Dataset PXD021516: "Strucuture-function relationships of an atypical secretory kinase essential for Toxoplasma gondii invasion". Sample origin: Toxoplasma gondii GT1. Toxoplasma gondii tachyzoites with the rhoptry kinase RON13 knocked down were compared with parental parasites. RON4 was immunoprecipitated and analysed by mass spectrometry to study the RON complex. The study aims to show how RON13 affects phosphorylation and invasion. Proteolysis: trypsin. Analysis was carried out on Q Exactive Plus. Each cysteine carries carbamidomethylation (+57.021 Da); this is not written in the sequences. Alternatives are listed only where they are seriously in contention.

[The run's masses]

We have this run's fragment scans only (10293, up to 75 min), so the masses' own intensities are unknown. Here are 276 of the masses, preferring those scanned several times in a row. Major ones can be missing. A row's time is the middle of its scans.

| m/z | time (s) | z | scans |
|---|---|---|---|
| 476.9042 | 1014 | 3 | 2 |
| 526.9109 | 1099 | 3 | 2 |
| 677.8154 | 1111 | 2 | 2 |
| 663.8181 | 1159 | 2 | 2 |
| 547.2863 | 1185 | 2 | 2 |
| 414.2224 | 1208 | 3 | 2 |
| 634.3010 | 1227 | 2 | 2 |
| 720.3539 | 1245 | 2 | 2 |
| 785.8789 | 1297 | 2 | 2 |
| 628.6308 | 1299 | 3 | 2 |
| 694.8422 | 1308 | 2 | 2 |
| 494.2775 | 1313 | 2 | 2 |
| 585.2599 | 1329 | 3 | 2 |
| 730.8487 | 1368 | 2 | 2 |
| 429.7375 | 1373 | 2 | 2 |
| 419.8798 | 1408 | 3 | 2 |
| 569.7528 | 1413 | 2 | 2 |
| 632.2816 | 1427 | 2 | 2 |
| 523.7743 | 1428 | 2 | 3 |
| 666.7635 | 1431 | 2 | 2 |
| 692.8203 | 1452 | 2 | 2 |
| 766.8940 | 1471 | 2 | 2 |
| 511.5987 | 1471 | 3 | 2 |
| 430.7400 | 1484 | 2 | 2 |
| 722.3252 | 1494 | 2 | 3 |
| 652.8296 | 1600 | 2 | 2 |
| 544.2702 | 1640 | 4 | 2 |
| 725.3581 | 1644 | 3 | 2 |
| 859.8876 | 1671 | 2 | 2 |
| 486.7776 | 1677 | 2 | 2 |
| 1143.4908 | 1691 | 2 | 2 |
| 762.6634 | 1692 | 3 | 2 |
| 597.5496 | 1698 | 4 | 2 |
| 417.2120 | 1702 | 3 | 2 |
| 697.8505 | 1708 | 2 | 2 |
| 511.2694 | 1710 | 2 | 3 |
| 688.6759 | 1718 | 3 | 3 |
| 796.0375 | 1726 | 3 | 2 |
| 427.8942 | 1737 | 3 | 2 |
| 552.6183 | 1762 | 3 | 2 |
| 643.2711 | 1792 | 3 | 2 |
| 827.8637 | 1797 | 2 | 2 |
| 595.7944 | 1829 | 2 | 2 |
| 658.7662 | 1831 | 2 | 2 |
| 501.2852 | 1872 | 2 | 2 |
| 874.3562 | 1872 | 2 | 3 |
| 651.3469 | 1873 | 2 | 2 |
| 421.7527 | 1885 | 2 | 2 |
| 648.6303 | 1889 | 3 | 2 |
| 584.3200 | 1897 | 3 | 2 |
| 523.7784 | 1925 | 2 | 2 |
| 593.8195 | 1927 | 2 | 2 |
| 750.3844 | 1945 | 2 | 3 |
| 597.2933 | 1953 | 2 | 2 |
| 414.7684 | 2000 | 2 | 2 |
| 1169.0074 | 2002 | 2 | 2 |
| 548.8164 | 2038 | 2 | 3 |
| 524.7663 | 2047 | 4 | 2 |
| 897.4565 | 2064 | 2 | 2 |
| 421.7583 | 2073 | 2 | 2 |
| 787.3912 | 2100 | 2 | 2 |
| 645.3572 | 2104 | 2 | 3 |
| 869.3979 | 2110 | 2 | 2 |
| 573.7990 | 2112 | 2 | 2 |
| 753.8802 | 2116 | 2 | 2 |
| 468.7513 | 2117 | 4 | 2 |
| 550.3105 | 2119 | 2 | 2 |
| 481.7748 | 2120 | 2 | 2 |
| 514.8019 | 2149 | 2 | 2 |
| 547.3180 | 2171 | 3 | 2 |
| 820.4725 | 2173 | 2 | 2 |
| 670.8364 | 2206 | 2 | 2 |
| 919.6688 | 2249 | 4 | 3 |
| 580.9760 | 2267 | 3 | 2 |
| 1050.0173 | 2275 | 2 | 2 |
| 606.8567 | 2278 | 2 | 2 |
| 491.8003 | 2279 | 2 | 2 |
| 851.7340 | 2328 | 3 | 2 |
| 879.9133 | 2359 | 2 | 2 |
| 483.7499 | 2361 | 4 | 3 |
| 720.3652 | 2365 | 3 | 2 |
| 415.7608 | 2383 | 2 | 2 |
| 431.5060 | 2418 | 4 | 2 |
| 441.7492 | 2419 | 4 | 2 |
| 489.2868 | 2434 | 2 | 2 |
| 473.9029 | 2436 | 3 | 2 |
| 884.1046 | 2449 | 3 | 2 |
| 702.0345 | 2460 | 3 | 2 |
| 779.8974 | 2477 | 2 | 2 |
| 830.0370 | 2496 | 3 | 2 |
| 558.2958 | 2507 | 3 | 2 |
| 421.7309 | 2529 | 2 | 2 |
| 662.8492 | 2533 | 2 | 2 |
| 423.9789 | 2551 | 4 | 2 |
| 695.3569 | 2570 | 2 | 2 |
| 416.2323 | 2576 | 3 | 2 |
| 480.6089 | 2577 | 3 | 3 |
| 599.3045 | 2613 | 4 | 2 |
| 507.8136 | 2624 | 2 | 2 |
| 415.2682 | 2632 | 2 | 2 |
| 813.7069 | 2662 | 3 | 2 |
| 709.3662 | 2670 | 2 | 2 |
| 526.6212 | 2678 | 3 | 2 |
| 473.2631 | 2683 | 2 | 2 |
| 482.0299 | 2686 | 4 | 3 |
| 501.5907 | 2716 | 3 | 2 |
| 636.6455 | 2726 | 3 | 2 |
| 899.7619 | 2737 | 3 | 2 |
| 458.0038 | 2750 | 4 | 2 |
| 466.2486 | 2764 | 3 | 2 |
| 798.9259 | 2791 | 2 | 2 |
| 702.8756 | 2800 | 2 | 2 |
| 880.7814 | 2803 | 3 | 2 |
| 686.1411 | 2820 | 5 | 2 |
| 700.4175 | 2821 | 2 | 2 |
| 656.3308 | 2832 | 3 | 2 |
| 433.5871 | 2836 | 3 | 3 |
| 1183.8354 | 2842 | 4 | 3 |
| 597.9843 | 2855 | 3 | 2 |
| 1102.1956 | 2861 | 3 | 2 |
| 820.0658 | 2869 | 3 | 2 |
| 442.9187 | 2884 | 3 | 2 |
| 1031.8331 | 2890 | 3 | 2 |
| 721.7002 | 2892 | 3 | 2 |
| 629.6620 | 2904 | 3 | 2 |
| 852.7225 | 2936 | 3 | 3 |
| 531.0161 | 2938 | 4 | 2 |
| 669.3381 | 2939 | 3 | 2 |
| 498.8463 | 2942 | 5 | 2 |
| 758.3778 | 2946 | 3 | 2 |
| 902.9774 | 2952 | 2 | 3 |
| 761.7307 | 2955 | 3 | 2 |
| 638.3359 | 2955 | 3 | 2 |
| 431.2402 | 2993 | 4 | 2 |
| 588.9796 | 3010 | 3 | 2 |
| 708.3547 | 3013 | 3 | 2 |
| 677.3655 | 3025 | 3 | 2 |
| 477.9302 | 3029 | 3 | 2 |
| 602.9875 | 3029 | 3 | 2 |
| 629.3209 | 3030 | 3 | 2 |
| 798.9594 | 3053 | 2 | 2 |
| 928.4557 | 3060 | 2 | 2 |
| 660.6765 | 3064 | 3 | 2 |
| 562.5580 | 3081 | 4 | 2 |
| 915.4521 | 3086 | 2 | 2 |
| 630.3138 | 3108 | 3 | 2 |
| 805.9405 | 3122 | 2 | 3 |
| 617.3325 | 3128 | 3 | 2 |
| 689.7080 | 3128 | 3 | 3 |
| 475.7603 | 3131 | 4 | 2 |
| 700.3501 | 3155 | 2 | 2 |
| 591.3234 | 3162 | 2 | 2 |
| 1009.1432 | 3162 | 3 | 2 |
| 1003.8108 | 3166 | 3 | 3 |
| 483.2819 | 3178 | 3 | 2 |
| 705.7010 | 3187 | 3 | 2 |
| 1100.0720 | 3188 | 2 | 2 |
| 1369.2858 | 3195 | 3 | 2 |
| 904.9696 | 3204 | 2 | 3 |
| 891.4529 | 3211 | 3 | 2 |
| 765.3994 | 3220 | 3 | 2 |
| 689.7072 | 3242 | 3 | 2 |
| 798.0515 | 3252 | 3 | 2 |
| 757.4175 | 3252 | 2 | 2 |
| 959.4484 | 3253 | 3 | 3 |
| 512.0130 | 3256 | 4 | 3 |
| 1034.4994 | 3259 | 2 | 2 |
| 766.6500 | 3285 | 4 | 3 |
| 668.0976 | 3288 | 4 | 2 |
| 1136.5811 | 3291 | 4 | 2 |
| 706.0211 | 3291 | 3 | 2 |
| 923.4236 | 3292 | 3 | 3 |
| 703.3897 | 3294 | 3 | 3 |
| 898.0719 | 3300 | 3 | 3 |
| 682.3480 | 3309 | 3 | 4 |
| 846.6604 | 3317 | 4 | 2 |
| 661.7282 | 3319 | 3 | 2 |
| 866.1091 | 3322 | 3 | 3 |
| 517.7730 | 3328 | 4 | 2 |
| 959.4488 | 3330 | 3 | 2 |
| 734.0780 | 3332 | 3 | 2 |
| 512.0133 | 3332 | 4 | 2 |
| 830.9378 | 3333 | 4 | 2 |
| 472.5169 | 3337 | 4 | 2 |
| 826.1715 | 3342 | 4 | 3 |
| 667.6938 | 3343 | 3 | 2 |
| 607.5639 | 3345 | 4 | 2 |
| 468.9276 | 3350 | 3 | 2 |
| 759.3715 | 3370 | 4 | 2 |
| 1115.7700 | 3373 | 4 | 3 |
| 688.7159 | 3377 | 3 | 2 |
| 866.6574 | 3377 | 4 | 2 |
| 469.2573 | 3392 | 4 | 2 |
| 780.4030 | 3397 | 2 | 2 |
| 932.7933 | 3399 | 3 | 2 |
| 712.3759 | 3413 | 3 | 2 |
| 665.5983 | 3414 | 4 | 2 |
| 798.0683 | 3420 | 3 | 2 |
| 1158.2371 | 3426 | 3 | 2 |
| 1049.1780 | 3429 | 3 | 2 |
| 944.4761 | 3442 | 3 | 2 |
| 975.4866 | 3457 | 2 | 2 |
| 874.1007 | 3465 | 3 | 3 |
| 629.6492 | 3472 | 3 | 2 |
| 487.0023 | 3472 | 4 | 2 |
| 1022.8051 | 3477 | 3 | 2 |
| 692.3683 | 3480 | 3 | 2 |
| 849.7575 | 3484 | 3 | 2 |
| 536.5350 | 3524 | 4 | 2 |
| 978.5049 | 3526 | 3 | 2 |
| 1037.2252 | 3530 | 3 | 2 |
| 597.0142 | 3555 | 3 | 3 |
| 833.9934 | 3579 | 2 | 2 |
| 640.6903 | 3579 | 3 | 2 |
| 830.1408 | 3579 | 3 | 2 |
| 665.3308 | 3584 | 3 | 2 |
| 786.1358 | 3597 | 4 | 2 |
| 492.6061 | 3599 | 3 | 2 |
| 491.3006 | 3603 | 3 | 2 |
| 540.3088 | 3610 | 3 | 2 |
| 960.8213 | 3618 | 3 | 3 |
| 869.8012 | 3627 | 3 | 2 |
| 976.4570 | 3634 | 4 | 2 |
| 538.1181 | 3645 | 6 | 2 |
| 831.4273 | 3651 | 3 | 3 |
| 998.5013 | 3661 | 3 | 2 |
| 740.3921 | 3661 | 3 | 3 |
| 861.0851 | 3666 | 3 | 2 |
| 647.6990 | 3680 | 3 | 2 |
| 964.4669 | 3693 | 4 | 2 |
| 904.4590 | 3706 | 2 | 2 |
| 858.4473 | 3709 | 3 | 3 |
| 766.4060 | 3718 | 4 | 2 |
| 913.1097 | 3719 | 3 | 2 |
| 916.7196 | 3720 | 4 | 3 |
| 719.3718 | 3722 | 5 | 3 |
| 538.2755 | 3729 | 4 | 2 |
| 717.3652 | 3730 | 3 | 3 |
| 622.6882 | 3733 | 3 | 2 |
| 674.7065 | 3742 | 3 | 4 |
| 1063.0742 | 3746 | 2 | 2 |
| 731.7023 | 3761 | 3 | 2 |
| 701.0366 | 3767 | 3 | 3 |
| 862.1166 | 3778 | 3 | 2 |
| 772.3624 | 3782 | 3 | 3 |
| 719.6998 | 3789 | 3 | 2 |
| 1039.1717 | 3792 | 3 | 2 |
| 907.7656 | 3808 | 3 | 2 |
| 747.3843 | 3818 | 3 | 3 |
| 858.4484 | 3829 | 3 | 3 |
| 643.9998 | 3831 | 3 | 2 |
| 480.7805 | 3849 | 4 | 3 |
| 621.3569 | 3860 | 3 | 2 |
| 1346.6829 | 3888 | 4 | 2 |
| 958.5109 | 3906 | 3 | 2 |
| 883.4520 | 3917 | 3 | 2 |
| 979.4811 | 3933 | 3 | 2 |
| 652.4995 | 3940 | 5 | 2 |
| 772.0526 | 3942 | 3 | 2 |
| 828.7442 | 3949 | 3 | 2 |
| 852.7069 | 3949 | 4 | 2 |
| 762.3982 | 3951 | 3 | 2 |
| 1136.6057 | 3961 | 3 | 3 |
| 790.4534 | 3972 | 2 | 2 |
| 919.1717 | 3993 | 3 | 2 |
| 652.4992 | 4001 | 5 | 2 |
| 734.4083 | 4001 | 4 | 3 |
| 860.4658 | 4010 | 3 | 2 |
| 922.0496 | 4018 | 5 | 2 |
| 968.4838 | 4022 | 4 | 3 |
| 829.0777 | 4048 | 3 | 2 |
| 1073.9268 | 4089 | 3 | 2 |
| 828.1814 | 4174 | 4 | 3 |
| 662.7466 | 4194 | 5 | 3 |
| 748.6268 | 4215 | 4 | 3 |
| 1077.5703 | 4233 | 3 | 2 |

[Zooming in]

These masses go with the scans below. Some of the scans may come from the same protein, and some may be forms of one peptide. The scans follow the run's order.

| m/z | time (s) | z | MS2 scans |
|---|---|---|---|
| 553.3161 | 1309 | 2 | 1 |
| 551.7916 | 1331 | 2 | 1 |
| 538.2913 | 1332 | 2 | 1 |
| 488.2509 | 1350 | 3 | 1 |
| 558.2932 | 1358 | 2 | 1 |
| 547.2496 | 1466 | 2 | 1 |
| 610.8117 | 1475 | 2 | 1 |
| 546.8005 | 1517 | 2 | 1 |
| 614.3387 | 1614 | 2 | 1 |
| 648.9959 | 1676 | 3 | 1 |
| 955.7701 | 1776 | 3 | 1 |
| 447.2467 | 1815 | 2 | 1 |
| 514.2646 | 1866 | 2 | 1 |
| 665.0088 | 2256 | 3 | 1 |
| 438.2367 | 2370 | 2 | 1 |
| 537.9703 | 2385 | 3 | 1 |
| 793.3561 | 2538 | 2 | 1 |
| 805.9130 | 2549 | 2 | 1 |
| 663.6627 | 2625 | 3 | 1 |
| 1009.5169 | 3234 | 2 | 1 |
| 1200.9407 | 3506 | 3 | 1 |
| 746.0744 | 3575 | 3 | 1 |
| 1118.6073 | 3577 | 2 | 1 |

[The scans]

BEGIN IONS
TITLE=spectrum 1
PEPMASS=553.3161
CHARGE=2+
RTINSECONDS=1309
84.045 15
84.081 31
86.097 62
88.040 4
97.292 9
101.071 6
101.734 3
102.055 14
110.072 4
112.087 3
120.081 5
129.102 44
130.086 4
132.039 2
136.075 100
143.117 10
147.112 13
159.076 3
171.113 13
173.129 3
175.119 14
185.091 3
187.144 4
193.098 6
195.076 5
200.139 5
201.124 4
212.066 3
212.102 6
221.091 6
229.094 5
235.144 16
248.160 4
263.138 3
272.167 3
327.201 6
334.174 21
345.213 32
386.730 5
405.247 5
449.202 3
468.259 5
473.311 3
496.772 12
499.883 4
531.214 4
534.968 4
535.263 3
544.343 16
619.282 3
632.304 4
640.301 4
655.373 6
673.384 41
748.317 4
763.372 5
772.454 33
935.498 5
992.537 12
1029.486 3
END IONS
Potential peptides:
#1 LGYVEAKPTK	near certain, 99%
Protein: 40S ribosomal protein S24 (TGGT1_215460, S7UQS1)
Matched peaks: imm Y (136.075); imm L/I (86.097); y1-H2O (129.102); y6 (673.384); y7 (772.454); y3 (345.213); imm K-NH3 (84.081); b3 (334.174); y5 (544.343); int YV-CO (235.144); imm E-H2O (84.045); imm E (102.055); y1 (147.112); b2 (171.113); y9 (992.537); y9²⁺ (496.772); a2 (143.117); y6-H2O (655.373); y3-H2O (327.201); int GY-CO (193.098); int GY (221.091); int AK (200.139); y7²⁺ (386.730); y8²⁺ (468.259); y2 (248.160); y1-NH3 (130.086); int GYVE (449.202); y4 (473.311); int YV (263.138)

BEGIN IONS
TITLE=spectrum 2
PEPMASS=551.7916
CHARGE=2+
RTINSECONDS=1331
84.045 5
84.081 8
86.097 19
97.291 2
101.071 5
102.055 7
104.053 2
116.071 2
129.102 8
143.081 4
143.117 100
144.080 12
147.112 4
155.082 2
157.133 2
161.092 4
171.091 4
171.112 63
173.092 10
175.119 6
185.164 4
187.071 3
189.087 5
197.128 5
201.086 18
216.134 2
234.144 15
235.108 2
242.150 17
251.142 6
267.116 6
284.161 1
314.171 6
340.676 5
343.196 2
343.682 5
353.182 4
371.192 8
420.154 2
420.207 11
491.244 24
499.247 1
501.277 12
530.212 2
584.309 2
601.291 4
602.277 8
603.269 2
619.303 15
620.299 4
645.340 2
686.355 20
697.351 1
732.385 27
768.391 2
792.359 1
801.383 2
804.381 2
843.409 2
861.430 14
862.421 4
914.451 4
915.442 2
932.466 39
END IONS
Potential peptides:
#1 AVAELQAGESK	near certain, 99%
Protein: Putative long-chain fatty acid CoA ligase (TGGT1_243800, S7VU20)
Matched peaks: a2 (143.117); b2 (171.112); y9 (932.466); y7 (732.385); y5 (491.244); imm L/I (86.097); int AE (201.086); b3 (242.150); y2 (234.144); y6 (619.303); y8 (861.430); y4 (420.207); int AE-CO (173.092); y1-H2O (129.102); b4 (371.192); y6-NH3 (602.277); imm K-NH3 (84.081); imm E (102.055); int AEL (314.171); imm Q (101.071); imm E-H2O (84.045); y1 (147.112); y6-H2O (601.291); b4-H2O (353.182); y9-H2O (914.451); int GE (187.071); a4 (343.196); y2-H2O (216.134); y9-NH3 (915.442)

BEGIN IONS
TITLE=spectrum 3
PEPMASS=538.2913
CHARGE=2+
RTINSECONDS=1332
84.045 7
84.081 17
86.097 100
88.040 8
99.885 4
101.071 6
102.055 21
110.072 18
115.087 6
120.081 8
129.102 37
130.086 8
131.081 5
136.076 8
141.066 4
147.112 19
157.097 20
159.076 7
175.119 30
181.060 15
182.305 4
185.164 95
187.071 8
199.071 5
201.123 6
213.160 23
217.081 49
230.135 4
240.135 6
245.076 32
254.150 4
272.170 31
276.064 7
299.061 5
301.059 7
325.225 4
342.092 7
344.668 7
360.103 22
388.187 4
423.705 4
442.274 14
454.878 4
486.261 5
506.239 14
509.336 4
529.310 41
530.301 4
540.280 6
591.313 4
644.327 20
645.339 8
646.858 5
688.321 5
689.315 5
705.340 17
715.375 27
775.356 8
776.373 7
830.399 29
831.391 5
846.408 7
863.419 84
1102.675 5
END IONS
Potential peptides:
#1 VISANTSVER	very likely, 90%
Protein: Actin-related protein ARP4A (TGGT1_253040, S7UME3)
Matched peaks: imm L/I (86.097); a2 (185.164); y8 (863.419); y1 (175.119); b2 (213.160); imm E (102.055); imm E-H2O (84.045); y6-NH3²⁺ (344.668); y6-NH3 (688.321); y5 (591.313); y8-NH3²⁺ (423.705)
Likely also present: DEDADSAVPR, 2+, precursor 537.74. Ions: b2 (245.076); y2 (272.170); b3 (360.103); y4 (442.274); y5 (529.310); y7 (715.375); y8 (830.399)

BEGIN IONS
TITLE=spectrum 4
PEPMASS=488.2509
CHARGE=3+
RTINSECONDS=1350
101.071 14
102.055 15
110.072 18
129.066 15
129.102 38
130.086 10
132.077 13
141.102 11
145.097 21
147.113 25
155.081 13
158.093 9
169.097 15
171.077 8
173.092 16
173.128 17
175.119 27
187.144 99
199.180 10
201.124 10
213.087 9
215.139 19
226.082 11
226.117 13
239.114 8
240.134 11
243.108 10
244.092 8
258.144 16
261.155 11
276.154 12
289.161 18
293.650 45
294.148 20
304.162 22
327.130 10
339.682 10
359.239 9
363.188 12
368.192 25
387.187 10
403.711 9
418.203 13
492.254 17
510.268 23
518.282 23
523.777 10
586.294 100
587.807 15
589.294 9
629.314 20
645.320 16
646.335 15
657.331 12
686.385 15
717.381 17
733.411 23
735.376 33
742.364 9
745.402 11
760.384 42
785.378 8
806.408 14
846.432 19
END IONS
Potential peptides:
#1 HTLSAPAGAAPAEGGR	near certain, 99%
Protein: Signal peptidase (TGGT1_214090, S7W5I3)
Matched peaks: y6 (586.294); y6²⁺ (293.650); b8 (735.376); y1 (175.119); b8²⁺ (368.192); b5 (510.268); b6²⁺ (304.162); y3 (289.161); imm H (110.072); b5-H2O (492.254); imm E (102.055); b9 (806.408); int PAG (226.117); y4 (418.203); y7 (657.331); int EGG-H2O (226.082); int APA (240.134); b7²⁺ (339.682); b9²⁺ (403.711); y1-NH3 (158.093); b2 (239.114); int EGG (244.092)

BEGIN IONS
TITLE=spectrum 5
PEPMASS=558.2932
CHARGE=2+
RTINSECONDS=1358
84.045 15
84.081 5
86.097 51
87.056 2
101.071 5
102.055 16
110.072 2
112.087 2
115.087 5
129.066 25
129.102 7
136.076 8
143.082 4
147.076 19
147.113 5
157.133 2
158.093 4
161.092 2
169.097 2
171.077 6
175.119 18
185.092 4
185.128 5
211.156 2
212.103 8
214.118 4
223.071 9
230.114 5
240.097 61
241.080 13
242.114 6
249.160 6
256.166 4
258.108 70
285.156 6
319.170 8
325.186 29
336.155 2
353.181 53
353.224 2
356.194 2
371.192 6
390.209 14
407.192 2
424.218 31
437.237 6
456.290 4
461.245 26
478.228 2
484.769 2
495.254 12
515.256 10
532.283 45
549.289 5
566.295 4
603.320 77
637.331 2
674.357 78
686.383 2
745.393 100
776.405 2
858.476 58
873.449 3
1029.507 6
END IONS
Potential peptides:
#1 EQIAAAAAAGSR	near certain, 99%
Protein: 40S ribosomal protein S25 (TGGT1_231140, S7V273)
Matched peaks: y9 (745.393); y8 (674.357); y7 (603.320); b2 (258.108); b2-H2O (240.097); y10 (858.476); b3-H2O (353.181); imm L/I (86.097); y6 (532.283); b4-H2O (424.218); y5 (461.245); int AG (129.066); y1 (175.119); a1 (102.055); imm E-H2O (84.045); y4 (390.209); b2-NH3 (241.080); b5-H2O (495.254); y6-NH3 (515.256); y3 (319.170); int AAAA (285.156); b3 (371.192); prec-H2O²⁺ (549.289); imm Q (101.071); int IA (185.128); int AA-CO (115.087); a2 (230.114); int AAA (214.118); int AA (143.082); b6-H2O (566.295); int IAA (256.166); y1-NH3 (158.093); y11-H2O²⁺ (484.769); b7-H2O (637.331); imm R-NH3 (112.087); int IA-CO (157.133)

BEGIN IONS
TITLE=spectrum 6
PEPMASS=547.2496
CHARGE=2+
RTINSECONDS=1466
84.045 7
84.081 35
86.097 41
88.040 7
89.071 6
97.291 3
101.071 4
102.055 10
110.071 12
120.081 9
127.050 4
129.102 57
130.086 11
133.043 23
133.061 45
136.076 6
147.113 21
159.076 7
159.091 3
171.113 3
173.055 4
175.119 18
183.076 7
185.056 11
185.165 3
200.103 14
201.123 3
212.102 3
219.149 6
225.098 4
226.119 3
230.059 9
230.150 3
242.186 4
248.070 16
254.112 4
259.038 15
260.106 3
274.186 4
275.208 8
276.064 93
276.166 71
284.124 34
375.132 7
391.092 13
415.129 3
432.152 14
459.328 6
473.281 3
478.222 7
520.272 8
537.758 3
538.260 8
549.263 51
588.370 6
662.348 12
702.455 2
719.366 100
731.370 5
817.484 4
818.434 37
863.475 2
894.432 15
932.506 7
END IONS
Potential peptides:
#1 DCVGIASDTR	near certain, 99%
Protein: Proteasome beta subunit (TGGT1_314090, A0A125YJH3)
Matched peaks: y7 (719.366); b2 (276.064); y2 (276.166); y5 (549.263); imm L/I (86.097); y8 (818.434); imm C(cam) (133.043); y1 (175.119); a2 (248.070); b4 (432.152); y6 (662.348); y4 (478.222); a1 (88.040); b3 (375.132); int AS (159.076); int CV (260.106); int GI (171.113)

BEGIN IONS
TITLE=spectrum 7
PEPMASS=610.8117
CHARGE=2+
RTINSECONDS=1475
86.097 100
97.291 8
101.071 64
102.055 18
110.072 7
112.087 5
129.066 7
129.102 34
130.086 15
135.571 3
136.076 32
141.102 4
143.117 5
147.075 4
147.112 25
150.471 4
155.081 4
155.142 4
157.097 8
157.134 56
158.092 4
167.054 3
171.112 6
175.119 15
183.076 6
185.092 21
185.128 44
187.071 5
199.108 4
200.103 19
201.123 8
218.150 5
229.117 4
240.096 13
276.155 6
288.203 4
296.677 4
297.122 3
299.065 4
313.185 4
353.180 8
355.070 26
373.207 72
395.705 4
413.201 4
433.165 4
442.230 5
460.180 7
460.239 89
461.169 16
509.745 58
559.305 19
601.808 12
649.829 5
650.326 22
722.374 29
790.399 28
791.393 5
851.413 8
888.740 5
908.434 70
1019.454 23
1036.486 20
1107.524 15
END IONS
Potential peptides:
#1 LAQGEYVSPEK	near certain, 99%
Protein: Putative long-chain fatty acid CoA ligase (TGGT1_243800, S7VU20)
Matched peaks: imm L/I (86.097); y4 (460.239); y3 (373.207); y8 (908.434); imm Q (101.071); y9-H2O²⁺ (509.745); a2 (157.134); b2 (185.128); y1-H2O (129.102); imm Y (136.076); y6 (722.374); y1 (147.112); y9-NH3 (1019.454); int SP (185.092); y9 (1036.486); y5 (559.305); int AQ (200.103); imm E (102.055); y1-NH3 (130.086); y10 (1107.524); prec-H2O²⁺ (601.808); b4-NH3 (353.180); y7 (851.413); int SP-CO (157.097); y2 (276.155); int GE (187.071); y4-H2O (442.230); int VSPE (413.201); b3 (313.185)

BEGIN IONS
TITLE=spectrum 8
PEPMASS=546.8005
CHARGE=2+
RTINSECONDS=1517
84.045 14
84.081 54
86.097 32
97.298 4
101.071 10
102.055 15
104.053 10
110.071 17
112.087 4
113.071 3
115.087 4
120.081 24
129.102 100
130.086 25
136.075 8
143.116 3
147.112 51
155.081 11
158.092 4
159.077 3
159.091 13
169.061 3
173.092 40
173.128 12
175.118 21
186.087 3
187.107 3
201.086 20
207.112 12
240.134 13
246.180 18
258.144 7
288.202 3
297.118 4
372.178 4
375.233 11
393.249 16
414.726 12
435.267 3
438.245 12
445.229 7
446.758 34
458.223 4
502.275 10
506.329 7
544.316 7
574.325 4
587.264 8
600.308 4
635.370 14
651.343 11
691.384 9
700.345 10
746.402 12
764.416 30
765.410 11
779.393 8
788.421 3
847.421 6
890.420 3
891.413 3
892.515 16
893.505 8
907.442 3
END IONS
Potential peptides:
#1 AEKEEIFVK	near certain, 99%
Protein: Putative long-chain fatty acid CoA ligase (TGGT1_243800, S7VU20)
Matched peaks: y1-H2O (129.102); imm K-NH3 (84.081); y1 (147.112); a2 (173.092); y7²⁺ (446.758); imm L/I (86.097); y6 (764.416); y1-NH3 (130.086); imm F (120.081); b2 (201.086); y2 (246.180); y7 (892.515); y3 (393.249); imm E (102.055); imm E-H2O (84.045); y5 (635.370); int EK-H2O (240.134); y6-H2O (746.402); y7-NH3²⁺ (438.245); y8-H2O²⁺ (502.275); b6 (700.345); b5 (587.264); int EK (258.144); y4 (506.329); b7 (847.421); int EEI (372.178); b4 (458.223)

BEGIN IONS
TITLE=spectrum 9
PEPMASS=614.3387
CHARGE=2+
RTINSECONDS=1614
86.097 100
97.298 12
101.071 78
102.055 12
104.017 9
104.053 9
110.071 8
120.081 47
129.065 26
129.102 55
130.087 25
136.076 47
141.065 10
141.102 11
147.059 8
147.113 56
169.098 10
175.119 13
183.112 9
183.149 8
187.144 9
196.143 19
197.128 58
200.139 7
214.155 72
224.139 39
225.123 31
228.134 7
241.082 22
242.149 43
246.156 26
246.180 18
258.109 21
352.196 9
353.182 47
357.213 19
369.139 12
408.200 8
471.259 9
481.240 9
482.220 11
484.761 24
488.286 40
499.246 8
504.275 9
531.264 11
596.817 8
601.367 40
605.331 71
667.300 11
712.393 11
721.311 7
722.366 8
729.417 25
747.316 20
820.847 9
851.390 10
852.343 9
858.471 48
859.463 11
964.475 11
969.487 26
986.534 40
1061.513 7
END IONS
Potential peptides:
#1 QLQEQLNQVK	near certain, 99%
Protein: Signal peptidase (TGGT1_214090, S7W5I3)
Matched peaks: imm L/I (86.097); a1 (101.071); a2 (214.155); prec-H2O²⁺ (605.331); y1 (147.113); y1-H2O (129.102); y7 (858.471); b3-NH3 (353.182); b2 (242.149); y4 (488.286); y5 (601.367); y8 (986.534); b2-H2O (224.139); b2-NH3 (225.123); y8-NH3 (969.487); y1-NH3 (130.087); y6 (729.417); y8-H2O²⁺ (484.761); int QE (258.109); y3-NH3 (357.213); y2 (246.180); imm E (102.055); b4-NH3 (482.220); y6-NH3 (712.393); b8-H2O (964.475); b4-H2O (481.240); b3-H2O (352.196); y4-NH3 (471.259); b4 (499.246); int LN (228.134); int LN-CO (200.139)

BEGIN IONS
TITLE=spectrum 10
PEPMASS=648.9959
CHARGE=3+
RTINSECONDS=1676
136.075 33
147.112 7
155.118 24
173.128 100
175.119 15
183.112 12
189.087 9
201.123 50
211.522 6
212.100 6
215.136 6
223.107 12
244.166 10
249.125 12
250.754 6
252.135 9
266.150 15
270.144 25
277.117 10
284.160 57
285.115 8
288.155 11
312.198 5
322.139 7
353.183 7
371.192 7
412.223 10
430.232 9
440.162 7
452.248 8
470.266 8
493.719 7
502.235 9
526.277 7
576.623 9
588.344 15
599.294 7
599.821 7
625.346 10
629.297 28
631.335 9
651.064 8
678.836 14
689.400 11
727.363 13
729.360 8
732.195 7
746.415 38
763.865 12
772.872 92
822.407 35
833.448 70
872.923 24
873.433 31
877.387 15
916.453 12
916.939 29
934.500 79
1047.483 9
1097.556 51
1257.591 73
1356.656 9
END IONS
Potential peptides:
#1 LSTVSTVCYTSGTTSRPK	near certain, 99%
Protein: Putative long-chain fatty acid CoA ligase (TGGT1_243800, S7VU20)
Matched peaks: a2 (173.128); y14²⁺ (772.872); y9 (934.500); y11 (1257.591); y8 (833.448); b3-H2O (284.160); y10 (1097.556); b2 (201.123); y7 (746.415); y15²⁺ (822.407); imm Y (136.075); y16²⁺ isotope (873.433); y11²⁺ (629.297); int STV-H2O (270.144); y16²⁺ (872.923); y5 (588.344); y12²⁺ (678.836); y17²⁺ (916.453); y14-H2O²⁺ (763.865); b2-H2O (183.112); int STV (288.155); y6 (689.400); y2 (244.166); int ST (189.087); y12 (1356.656); b5-H2O (470.266); y13²⁺ (729.360); y1 (147.112)

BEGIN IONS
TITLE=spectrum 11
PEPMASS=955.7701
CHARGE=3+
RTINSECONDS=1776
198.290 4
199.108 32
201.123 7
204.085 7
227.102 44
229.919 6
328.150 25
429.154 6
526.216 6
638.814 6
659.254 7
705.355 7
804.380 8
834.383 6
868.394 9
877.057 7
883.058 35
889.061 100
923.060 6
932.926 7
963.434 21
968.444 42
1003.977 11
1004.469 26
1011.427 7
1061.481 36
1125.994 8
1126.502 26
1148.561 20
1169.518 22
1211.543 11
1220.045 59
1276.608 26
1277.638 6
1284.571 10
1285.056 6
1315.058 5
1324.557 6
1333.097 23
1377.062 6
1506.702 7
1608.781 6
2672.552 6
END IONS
Potential peptides:
#1 VTPETSEDAAEQTTEGAGKEEATETAGR	near certain, 99%
Protein: Putative long-chain fatty acid CoA ligase (TGGT1_243800, S7VU20)
Matched peaks: y26³⁺ (889.061); y24²⁺ (1220.045); int PE (227.102); y19²⁺ (968.444); y21²⁺ (1061.481); int TP (199.108); y13 (1276.608); int TPE (328.150); y26²⁺ (1333.097); y23²⁺ (1169.518); y9 (963.434); y11 (1148.561); y20²⁺ (1003.977); y24-NH3²⁺ (1211.543); y25²⁺ (1284.571); y17²⁺ (868.394); y16²⁺ (804.380); y22²⁺ (1125.994); y15 (1506.702); y7 (705.355); y18²⁺ (932.926); int PETSED (659.254); b2 (201.123); y26-NH3²⁺ (1324.557); y13²⁺ (638.814); y8 (834.383)

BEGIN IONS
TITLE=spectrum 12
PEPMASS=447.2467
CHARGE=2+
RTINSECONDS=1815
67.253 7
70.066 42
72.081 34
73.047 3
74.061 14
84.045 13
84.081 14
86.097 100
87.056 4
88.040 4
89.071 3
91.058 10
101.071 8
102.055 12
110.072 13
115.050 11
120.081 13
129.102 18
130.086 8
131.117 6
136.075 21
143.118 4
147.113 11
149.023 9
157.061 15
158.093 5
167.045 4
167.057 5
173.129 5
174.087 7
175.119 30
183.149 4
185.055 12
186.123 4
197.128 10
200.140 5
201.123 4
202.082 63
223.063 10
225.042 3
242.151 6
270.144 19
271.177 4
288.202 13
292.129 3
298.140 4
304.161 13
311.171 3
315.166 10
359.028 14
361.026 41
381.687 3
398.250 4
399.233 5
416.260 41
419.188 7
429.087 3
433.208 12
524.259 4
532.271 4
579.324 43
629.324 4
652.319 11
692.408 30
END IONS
Potential peptides:
#1 SNLYQLR	near certain, 99%
Protein: Proteasome beta subunit (TGGT1_314090, A0A125YJH3)
Matched peaks: imm L/I (86.097); b2 (202.082); y4 (579.324); y3 (416.260); y5 (692.408); y1 (175.119); imm Y (136.075); y2 (288.202); imm Q-NH3 (84.045); b2-NH3 (185.055); b3 (315.166); imm Q (101.071); a2 (174.087); int QL (242.151); y3-NH3 (399.233); y1-NH3 (158.093); y3-H2O (398.250); y2-NH3 (271.177); b3-NH3 (298.140); imm N (87.056); int YQ (292.129)

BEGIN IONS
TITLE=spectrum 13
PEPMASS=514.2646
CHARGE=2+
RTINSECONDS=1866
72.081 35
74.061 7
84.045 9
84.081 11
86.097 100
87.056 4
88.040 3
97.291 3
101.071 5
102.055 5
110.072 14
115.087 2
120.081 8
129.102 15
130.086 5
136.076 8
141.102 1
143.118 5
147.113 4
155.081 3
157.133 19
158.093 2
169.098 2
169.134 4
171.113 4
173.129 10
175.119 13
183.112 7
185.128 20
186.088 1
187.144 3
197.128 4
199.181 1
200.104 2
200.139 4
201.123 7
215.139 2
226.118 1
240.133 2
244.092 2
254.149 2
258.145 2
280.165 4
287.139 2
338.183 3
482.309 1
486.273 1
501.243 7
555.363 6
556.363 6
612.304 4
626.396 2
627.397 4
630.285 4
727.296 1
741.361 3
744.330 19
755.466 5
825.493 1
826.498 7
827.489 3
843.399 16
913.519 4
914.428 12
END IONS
Potential peptides:
#1 IAVNEYYR	near certain, 99%
Protein: Signal peptidase (TGGT1_214090, S7W5I3)
Matched peaks: imm L/I (86.097); imm V (72.081); b2 (185.128); a2 (157.133); y5 (744.330); y6 (843.399); y1 (175.119); y7 (914.428); imm E-H2O (84.045); imm Y (136.076); y3 (501.243); int AV-CO (143.118); imm E (102.055); int AV (171.113); y4 (630.285); imm N (87.056); y2 (338.183); y1-NH3 (158.093); int NE (244.092); y5-NH3 (727.296)

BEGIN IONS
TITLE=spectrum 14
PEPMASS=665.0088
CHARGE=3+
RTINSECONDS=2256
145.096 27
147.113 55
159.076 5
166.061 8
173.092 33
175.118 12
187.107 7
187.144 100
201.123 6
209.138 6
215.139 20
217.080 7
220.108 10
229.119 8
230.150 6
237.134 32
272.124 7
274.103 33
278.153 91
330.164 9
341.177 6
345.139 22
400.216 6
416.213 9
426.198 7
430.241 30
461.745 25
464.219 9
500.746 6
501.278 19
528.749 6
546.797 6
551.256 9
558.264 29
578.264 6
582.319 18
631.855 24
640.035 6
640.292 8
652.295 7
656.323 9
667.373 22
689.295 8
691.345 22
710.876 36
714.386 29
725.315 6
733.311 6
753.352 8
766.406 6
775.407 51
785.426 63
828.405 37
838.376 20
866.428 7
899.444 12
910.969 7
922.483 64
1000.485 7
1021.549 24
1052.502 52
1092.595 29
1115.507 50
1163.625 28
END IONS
Potential peptides:
#1 ATGDVESAVAAVHANVAPGTR	near certain, 99%
Protein: Signal peptidase (TGGT1_214090, S7W5I3)
Matched peaks: y9 (922.483); y8 (785.426); y16²⁺ (775.407); y15²⁺ (710.876); int TGD (274.103); b2 (173.092); int VH (237.134); y4 (430.241); y11 (1092.595); y7 (714.386); y12 (1163.625); a2 (145.096); y9²⁺ (461.745); y10 (1021.549); y13²⁺ (631.855); y14²⁺ (667.373); b4 (345.139); y5 (501.278); y12²⁺ (582.319); y1 (175.118); int VE (229.119); int GDV (272.124); b5-H2O (426.198); y19²⁺ (910.969); int ES (217.080); y16-H2O²⁺ (766.406); int VH-CO (209.138); int VE-CO (201.123); y11²⁺ (546.797); int TG (159.076)

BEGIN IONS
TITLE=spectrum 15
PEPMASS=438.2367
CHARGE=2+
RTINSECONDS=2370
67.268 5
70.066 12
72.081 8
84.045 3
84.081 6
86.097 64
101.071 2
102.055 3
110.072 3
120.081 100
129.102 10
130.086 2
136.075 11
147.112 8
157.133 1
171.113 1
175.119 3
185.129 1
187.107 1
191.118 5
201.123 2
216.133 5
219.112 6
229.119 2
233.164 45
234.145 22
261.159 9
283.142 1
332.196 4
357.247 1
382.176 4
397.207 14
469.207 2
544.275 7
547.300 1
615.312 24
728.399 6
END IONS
Potential peptides:
#1 FLAFYSK	near certain, 99%
Protein: Putative long-chain fatty acid CoA ligase (TGGT1_243800, S7VU20)
Matched peaks: imm F (120.081); imm L/I (86.097); a2 (233.164); y5 (615.312); y2 (234.145); y3 (397.207); imm Y (136.075); y1-H2O (129.102); b2 (261.159); y1 (147.112); y4 (544.275); imm K-NH3 (84.081); int AF (219.112); y6 (728.399); y2-H2O (216.133); int AF-CO (191.118); int AFY (382.176); b3 (332.196); y1-NH3 (130.086); int AFYS (469.207); int LA-CO (157.133); int LA (185.129)

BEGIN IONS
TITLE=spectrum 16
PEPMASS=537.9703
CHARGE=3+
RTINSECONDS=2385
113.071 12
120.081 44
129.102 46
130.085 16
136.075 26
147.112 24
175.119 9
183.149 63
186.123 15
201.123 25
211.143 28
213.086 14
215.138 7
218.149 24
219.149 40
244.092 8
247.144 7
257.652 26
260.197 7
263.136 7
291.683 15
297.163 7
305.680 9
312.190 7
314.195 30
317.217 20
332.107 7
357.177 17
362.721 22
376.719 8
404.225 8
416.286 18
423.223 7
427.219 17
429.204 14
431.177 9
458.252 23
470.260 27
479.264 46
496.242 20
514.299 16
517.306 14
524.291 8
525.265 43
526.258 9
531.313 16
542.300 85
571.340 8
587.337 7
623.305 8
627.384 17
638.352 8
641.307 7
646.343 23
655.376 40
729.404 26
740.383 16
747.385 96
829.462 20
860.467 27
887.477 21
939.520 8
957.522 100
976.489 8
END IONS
Potential peptides:
#1 GKENLIPLTDDVVAK	near certain, 99%
Protein: Putative long-chain fatty acid CoA ligase (TGGT1_243800, S7VU20)
Matched peaks: y9 (957.522); y7 (747.385); int IP-CO (183.149); y1-H2O (129.102); y9²⁺ (479.264); b5-NH3 (525.265); b6 (655.376); int IP (211.143); y8 (860.467); y9-H2O²⁺ (470.260); y2-NH3 (201.123); y2 (218.149); y1 (147.112); y6 (646.343); y3 (317.217); y4 (416.286); a6 (627.384); int PLTD (427.219); int ENL (357.177); y5 (531.313); y1-NH3 (130.085); b2 (186.123); b4 (429.204); int TDDV (431.177); int EN (244.092); b7²⁺ (376.719); y9-H2O (939.520); b6-NH3 (638.352); b5-NH3²⁺ (263.136); int LT (215.138); int PLT (312.190); int PLTDDV (641.307); int TDD (332.107)

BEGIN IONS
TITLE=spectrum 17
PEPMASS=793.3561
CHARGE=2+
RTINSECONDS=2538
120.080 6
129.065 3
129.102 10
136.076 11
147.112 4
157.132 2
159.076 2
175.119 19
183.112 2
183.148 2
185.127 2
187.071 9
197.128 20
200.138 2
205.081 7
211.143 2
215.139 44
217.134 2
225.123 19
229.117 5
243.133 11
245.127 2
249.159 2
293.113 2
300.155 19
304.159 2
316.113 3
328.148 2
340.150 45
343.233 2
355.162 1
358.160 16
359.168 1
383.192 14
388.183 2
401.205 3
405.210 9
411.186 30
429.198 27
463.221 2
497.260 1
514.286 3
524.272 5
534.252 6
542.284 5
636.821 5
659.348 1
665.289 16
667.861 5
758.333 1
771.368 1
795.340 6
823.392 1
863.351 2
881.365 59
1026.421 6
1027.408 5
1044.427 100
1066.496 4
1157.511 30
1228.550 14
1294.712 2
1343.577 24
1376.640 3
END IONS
Potential peptides:
#1 EIDALYSEMETER	near certain, 99%
Protein: Putative long-chain fatty acid CoA ligase (TGGT1_243800, S7VU20)
Matched peaks: y8 (1044.427); y7 (881.365); b3-H2O (340.150); a2 (215.139); b4-H2O (411.186); y9 (1157.511); b4 (429.198); y11 (1343.577); b2-H2O (225.123); y1 (175.119); int IDA (300.155); y5 (665.289); b3 (358.160); y10 (1228.550); b2 (243.133); imm Y (136.076); y3 (405.210); int DA (187.071); y4 (534.252); y8-H2O (1026.421); y8-NH3 (1027.408); b5 (542.284); b5-H2O (524.272); int ID (229.117); a5 (514.286); a4 (401.205); int DA-CO (159.076); y7-H2O (863.351); y3-NH3 (388.183); y2 (304.159); int DALY (463.221); int AL-CO (157.132); int AL (185.127)

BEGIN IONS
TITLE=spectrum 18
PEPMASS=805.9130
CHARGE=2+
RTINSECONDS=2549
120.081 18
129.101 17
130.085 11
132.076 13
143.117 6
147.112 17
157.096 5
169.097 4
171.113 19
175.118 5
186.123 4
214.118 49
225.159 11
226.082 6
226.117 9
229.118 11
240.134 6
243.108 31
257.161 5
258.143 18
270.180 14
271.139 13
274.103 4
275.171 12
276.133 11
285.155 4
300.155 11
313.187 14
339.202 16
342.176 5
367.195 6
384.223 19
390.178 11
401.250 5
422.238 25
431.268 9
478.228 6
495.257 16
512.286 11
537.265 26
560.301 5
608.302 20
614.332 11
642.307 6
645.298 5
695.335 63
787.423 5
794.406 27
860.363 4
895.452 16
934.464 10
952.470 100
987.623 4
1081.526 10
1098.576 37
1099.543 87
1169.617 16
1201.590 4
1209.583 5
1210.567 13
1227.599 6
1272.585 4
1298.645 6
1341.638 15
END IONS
Potential peptides:
#1 LGVNQFGTVSADFQK	near certain, 99%
Protein: Proteasome beta subunit (TGGT1_314090, A0A125YJH3)
Matched peaks: y9 (952.470); y10 (1099.543); y6 (695.335); int VN (214.118); int NQ (243.108); y7 (794.406); y4 (537.265); y3 (422.238); y5 (608.302); b2 (171.113); b4 (384.223); y2-NH3 (258.143); imm F (120.081); y1-H2O (129.101); y1 (147.112); b5-NH3 (495.257); y8 (895.452); y12 (1341.638); b3 (270.180); y11-NH3 (1210.567); int GVN (271.139); y2 (275.171); b5 (512.286); y1-NH3 (130.085); int NQF (390.178); int QF (276.133); y10-H2O (1081.526); y9-H2O (934.464); y11 (1227.599); a2 (143.117); b4-NH3 (367.195); y2-H2O (257.161); int VNQ (342.176); y11-H2O (1209.583); int GV (157.096); int VN-CO (186.123); int SAD (274.103)

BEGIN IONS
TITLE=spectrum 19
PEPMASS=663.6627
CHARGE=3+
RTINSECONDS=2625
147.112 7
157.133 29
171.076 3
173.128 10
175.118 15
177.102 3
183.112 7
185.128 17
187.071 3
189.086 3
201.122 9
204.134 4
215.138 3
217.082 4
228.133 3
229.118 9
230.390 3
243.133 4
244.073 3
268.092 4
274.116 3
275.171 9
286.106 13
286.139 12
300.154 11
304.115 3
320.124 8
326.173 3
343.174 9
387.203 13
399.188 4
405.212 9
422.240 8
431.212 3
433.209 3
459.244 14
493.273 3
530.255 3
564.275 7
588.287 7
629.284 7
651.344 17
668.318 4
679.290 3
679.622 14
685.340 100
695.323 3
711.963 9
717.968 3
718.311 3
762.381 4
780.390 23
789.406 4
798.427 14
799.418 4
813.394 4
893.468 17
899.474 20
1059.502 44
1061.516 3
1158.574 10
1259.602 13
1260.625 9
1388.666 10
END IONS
Potential peptides:
#1 LADTSLETVCTLPEFHR	near certain, 99%
Protein: Putative long-chain fatty acid CoA ligase (TGGT1_243800, S7VU20)
Matched peaks: y5 (685.340); y8 (1059.502); a2 (157.133); y7 (899.474); b2 (185.128); y1 (175.118); y6 (798.427); y3 (459.244); y10 (1259.602); y4-NH3²⁺ (286.139); b3 (300.154); y11 (1388.666); int SL-CO (173.128); y9 (1158.574); int SL (201.122); y5²⁺ (343.174); y4 (588.287); int SL-H2O (183.112); b8-H2O (813.394); int DT (217.082); int LE (243.133); y5-NH3 (668.318); int TS (189.086); int TS-H2O (171.076); y8²⁺ (530.255); int AD (187.071); int TSLE (431.212); int DTS (304.115); int TL (215.138)

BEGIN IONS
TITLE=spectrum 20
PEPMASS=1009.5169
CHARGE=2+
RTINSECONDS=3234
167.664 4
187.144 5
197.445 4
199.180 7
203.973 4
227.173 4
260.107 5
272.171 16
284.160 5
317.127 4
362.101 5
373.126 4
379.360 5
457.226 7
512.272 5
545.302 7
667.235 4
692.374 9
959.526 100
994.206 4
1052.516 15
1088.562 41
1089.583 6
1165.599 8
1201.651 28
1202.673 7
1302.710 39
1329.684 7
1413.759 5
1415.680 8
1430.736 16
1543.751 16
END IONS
Potential peptides:
#1 LLDDMQTLEPAVFSSVPR	near certain, 99%
Protein: Putative long-chain fatty acid CoA ligase (TGGT1_243800, S7VU20)
Matched peaks: y9 (959.526); y10 (1088.562); y12 (1302.710); y11 (1201.651); y13 (1430.736); b14-NH3 (1543.751); y2 (272.171); y6 (692.374); b4 (457.226); y5 (545.302); a2 (199.180); y13-NH3 (1413.759); int MQ (260.107); int DDM (362.101); int SVP (284.160); b2 (227.173)

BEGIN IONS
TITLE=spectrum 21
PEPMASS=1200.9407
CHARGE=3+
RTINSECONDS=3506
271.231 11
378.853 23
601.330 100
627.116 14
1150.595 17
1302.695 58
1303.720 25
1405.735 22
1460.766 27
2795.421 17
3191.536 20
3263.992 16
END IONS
Potential peptides:
#1 AVSSAEDFLGAGPLPAELESQASATPPVEGYIVATR	toss-up, 60%
Protein: Signal peptidase (TGGT1_214090, S7W5I3), if the peptide is right
Matched peaks: y11²⁺ (601.330); y12 (1302.695); y14 (1460.766)

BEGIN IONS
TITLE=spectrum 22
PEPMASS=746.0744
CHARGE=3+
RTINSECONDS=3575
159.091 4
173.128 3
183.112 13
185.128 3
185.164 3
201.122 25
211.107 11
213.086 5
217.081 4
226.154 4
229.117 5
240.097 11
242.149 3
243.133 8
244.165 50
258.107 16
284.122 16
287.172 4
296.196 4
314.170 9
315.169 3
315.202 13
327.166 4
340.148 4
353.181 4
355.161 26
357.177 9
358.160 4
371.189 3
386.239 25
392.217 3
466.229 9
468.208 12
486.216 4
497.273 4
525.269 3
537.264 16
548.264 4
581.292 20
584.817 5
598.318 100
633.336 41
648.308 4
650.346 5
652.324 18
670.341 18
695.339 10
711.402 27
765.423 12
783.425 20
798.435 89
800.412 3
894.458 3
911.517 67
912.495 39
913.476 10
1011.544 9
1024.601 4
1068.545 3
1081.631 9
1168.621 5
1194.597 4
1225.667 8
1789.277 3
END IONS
Potential peptides:
#1 EVEQLALEVGSGILSLPDAAPK	near certain, 99%
Protein: Putative long-chain fatty acid CoA ligase (TGGT1_243800, S7VU20)
Matched peaks: y6 (598.318); y8 (798.435); y9 (911.517); y2 (244.165); y7 (711.402); int PDAA (355.161); a2 (201.122); y4 (386.239); b5-H2O (581.292); b7 (783.425); b6-H2O (652.324); b6 (670.341); int EQ (258.107); int PDA (284.122); y3 (315.202); b4-H2O (468.208); b2-H2O (211.107); int EQ-H2O (240.097); int ALE (314.170); b9 (1011.544); y11 (1081.631); int VEQ (357.177); int LE (243.133); y13 (1225.667); int PD (213.086); b2 (229.117); b4 (486.216); y2-H2O (226.154); b12-H2O (1194.597); b3 (358.160); int EQL-H2O (353.181); b3-H2O (340.148); y10 (1024.601); int QL (242.149); b10 (1068.545); b8-H2O (894.458); int EQL (371.189); int LA (185.128)

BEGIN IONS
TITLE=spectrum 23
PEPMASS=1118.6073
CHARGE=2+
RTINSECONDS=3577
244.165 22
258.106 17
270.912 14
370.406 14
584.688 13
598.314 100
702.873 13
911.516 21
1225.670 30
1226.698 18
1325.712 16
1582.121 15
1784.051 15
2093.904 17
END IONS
The same neutral mass as scan 22, in a different charge state and at about the same time. The peaks in common include that scan's y2, y6, y9 and y13.
Potential peptides:
#1 EVEQLALEVGSGILSLPDAAPK	toss-up, 60%
Protein: Putative long-chain fatty acid CoA ligase (TGGT1_243800, S7VU20), if the peptide is right
Matched peaks: y6 (598.314); y13 (1225.670); y2 (244.165); y9 (911.516); int EQ (258.106); b13 (1325.712)

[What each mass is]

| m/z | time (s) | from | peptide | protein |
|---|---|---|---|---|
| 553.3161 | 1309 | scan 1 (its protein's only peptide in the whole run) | LGYVEAKPTK | 40S ribosomal protein S24 (S7UQS1) (rests on one peptide) |
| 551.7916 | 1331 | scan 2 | AVAELQAGESK | Putative long-chain fatty acid CoA ligase (S7VU20) |
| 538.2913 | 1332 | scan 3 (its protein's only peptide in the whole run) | VISANTSVER | Actin-related protein ARP4A (S7UME3) (rests on one peptide) |
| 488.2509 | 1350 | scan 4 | HTLSAPAGAAPAEGGR | Signal peptidase (S7W5I3) |
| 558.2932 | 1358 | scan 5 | EQIAAAAAAGSR | 40S ribosomal protein S25 (S7V273) |
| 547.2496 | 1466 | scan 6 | DCVGIASDTR | Proteasome beta subunit (A0A125YJH3) |
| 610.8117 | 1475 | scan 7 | LAQGEYVSPEK | Putative long-chain fatty acid CoA ligase (S7VU20) |
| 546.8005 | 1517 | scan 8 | AEKEEIFVK | Putative long-chain fatty acid CoA ligase (S7VU20) |
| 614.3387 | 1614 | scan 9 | QLQEQLNQVK | Signal peptidase (S7W5I3) |
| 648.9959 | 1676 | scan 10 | LSTVSTVCYTSGTTSRPK | Putative long-chain fatty acid CoA ligase (S7VU20) |
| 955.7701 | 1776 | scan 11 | VTPETSEDAAEQTTEGAGKEEATETAGR | Putative long-chain fatty acid CoA ligase (S7VU20) |
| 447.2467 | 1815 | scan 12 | SNLYQLR | Proteasome beta subunit (A0A125YJH3) |
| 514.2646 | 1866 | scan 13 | IAVNEYYR | Signal peptidase (S7W5I3) |
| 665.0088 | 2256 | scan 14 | ATGDVESAVAAVHANVAPGTR | Signal peptidase (S7W5I3) |
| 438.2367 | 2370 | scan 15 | FLAFYSK | Putative long-chain fatty acid CoA ligase (S7VU20) |
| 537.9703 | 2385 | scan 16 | GKENLIPLTDDVVAK | Putative long-chain fatty acid CoA ligase (S7VU20) |
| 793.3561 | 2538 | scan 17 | EIDALYSEMETER | Putative long-chain fatty acid CoA ligase (S7VU20) |
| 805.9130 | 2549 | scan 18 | LGVNQFGTVSADFQK | Proteasome beta subunit (A0A125YJH3) |
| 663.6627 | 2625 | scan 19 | LADTSLETVCTLPEFHR | Putative long-chain fatty acid CoA ligase (S7VU20) |
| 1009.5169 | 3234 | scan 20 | LLDDMQTLEPAVFSSVPR | Putative long-chain fatty acid CoA ligase (S7VU20) |
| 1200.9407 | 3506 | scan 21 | AVSSAEDFLGAGPLPAELESQASATPPVEGYIVATR (uncertain) | Signal peptidase (S7W5I3), if the peptide is right |
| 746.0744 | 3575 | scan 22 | EVEQLALEVGSGILSLPDAAPK | Putative long-chain fatty acid CoA ligase (S7VU20) |
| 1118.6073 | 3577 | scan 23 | EVEQLALEVGSGILSLPDAAPK (uncertain) | Putative long-chain fatty acid CoA ligase (S7VU20), if the peptide is right |

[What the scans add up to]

- Scans 2, 7, 8, 10, 11, 15, 16, 17, 19, 20 and 22: 11 peptides of Putative long-chain fatty acid CoA ligase (TGGT1_243800, S7VU20). These scans cover residues 89-110, 124-130, 207-234, 240-259, 295-327, 396-413, 615-625, 670-686 and 742-754 of its 758 residues. Scan 23 may belong here too.
- Scans 4, 9, 13 and 14: 4 peptides of Signal peptidase (TGGT1_214090, S7W5I3). These scans cover residues 149-164, 174-181, 429-449 and 959-968 of its 1859 residues. Scan 21 may belong here too.
- Scans 6, 12 and 18: 3 peptides of Proteasome beta subunit (TGGT1_314090, A0A125YJH3). These scans cover residues 16-40 and 70-76 of its 205 residues.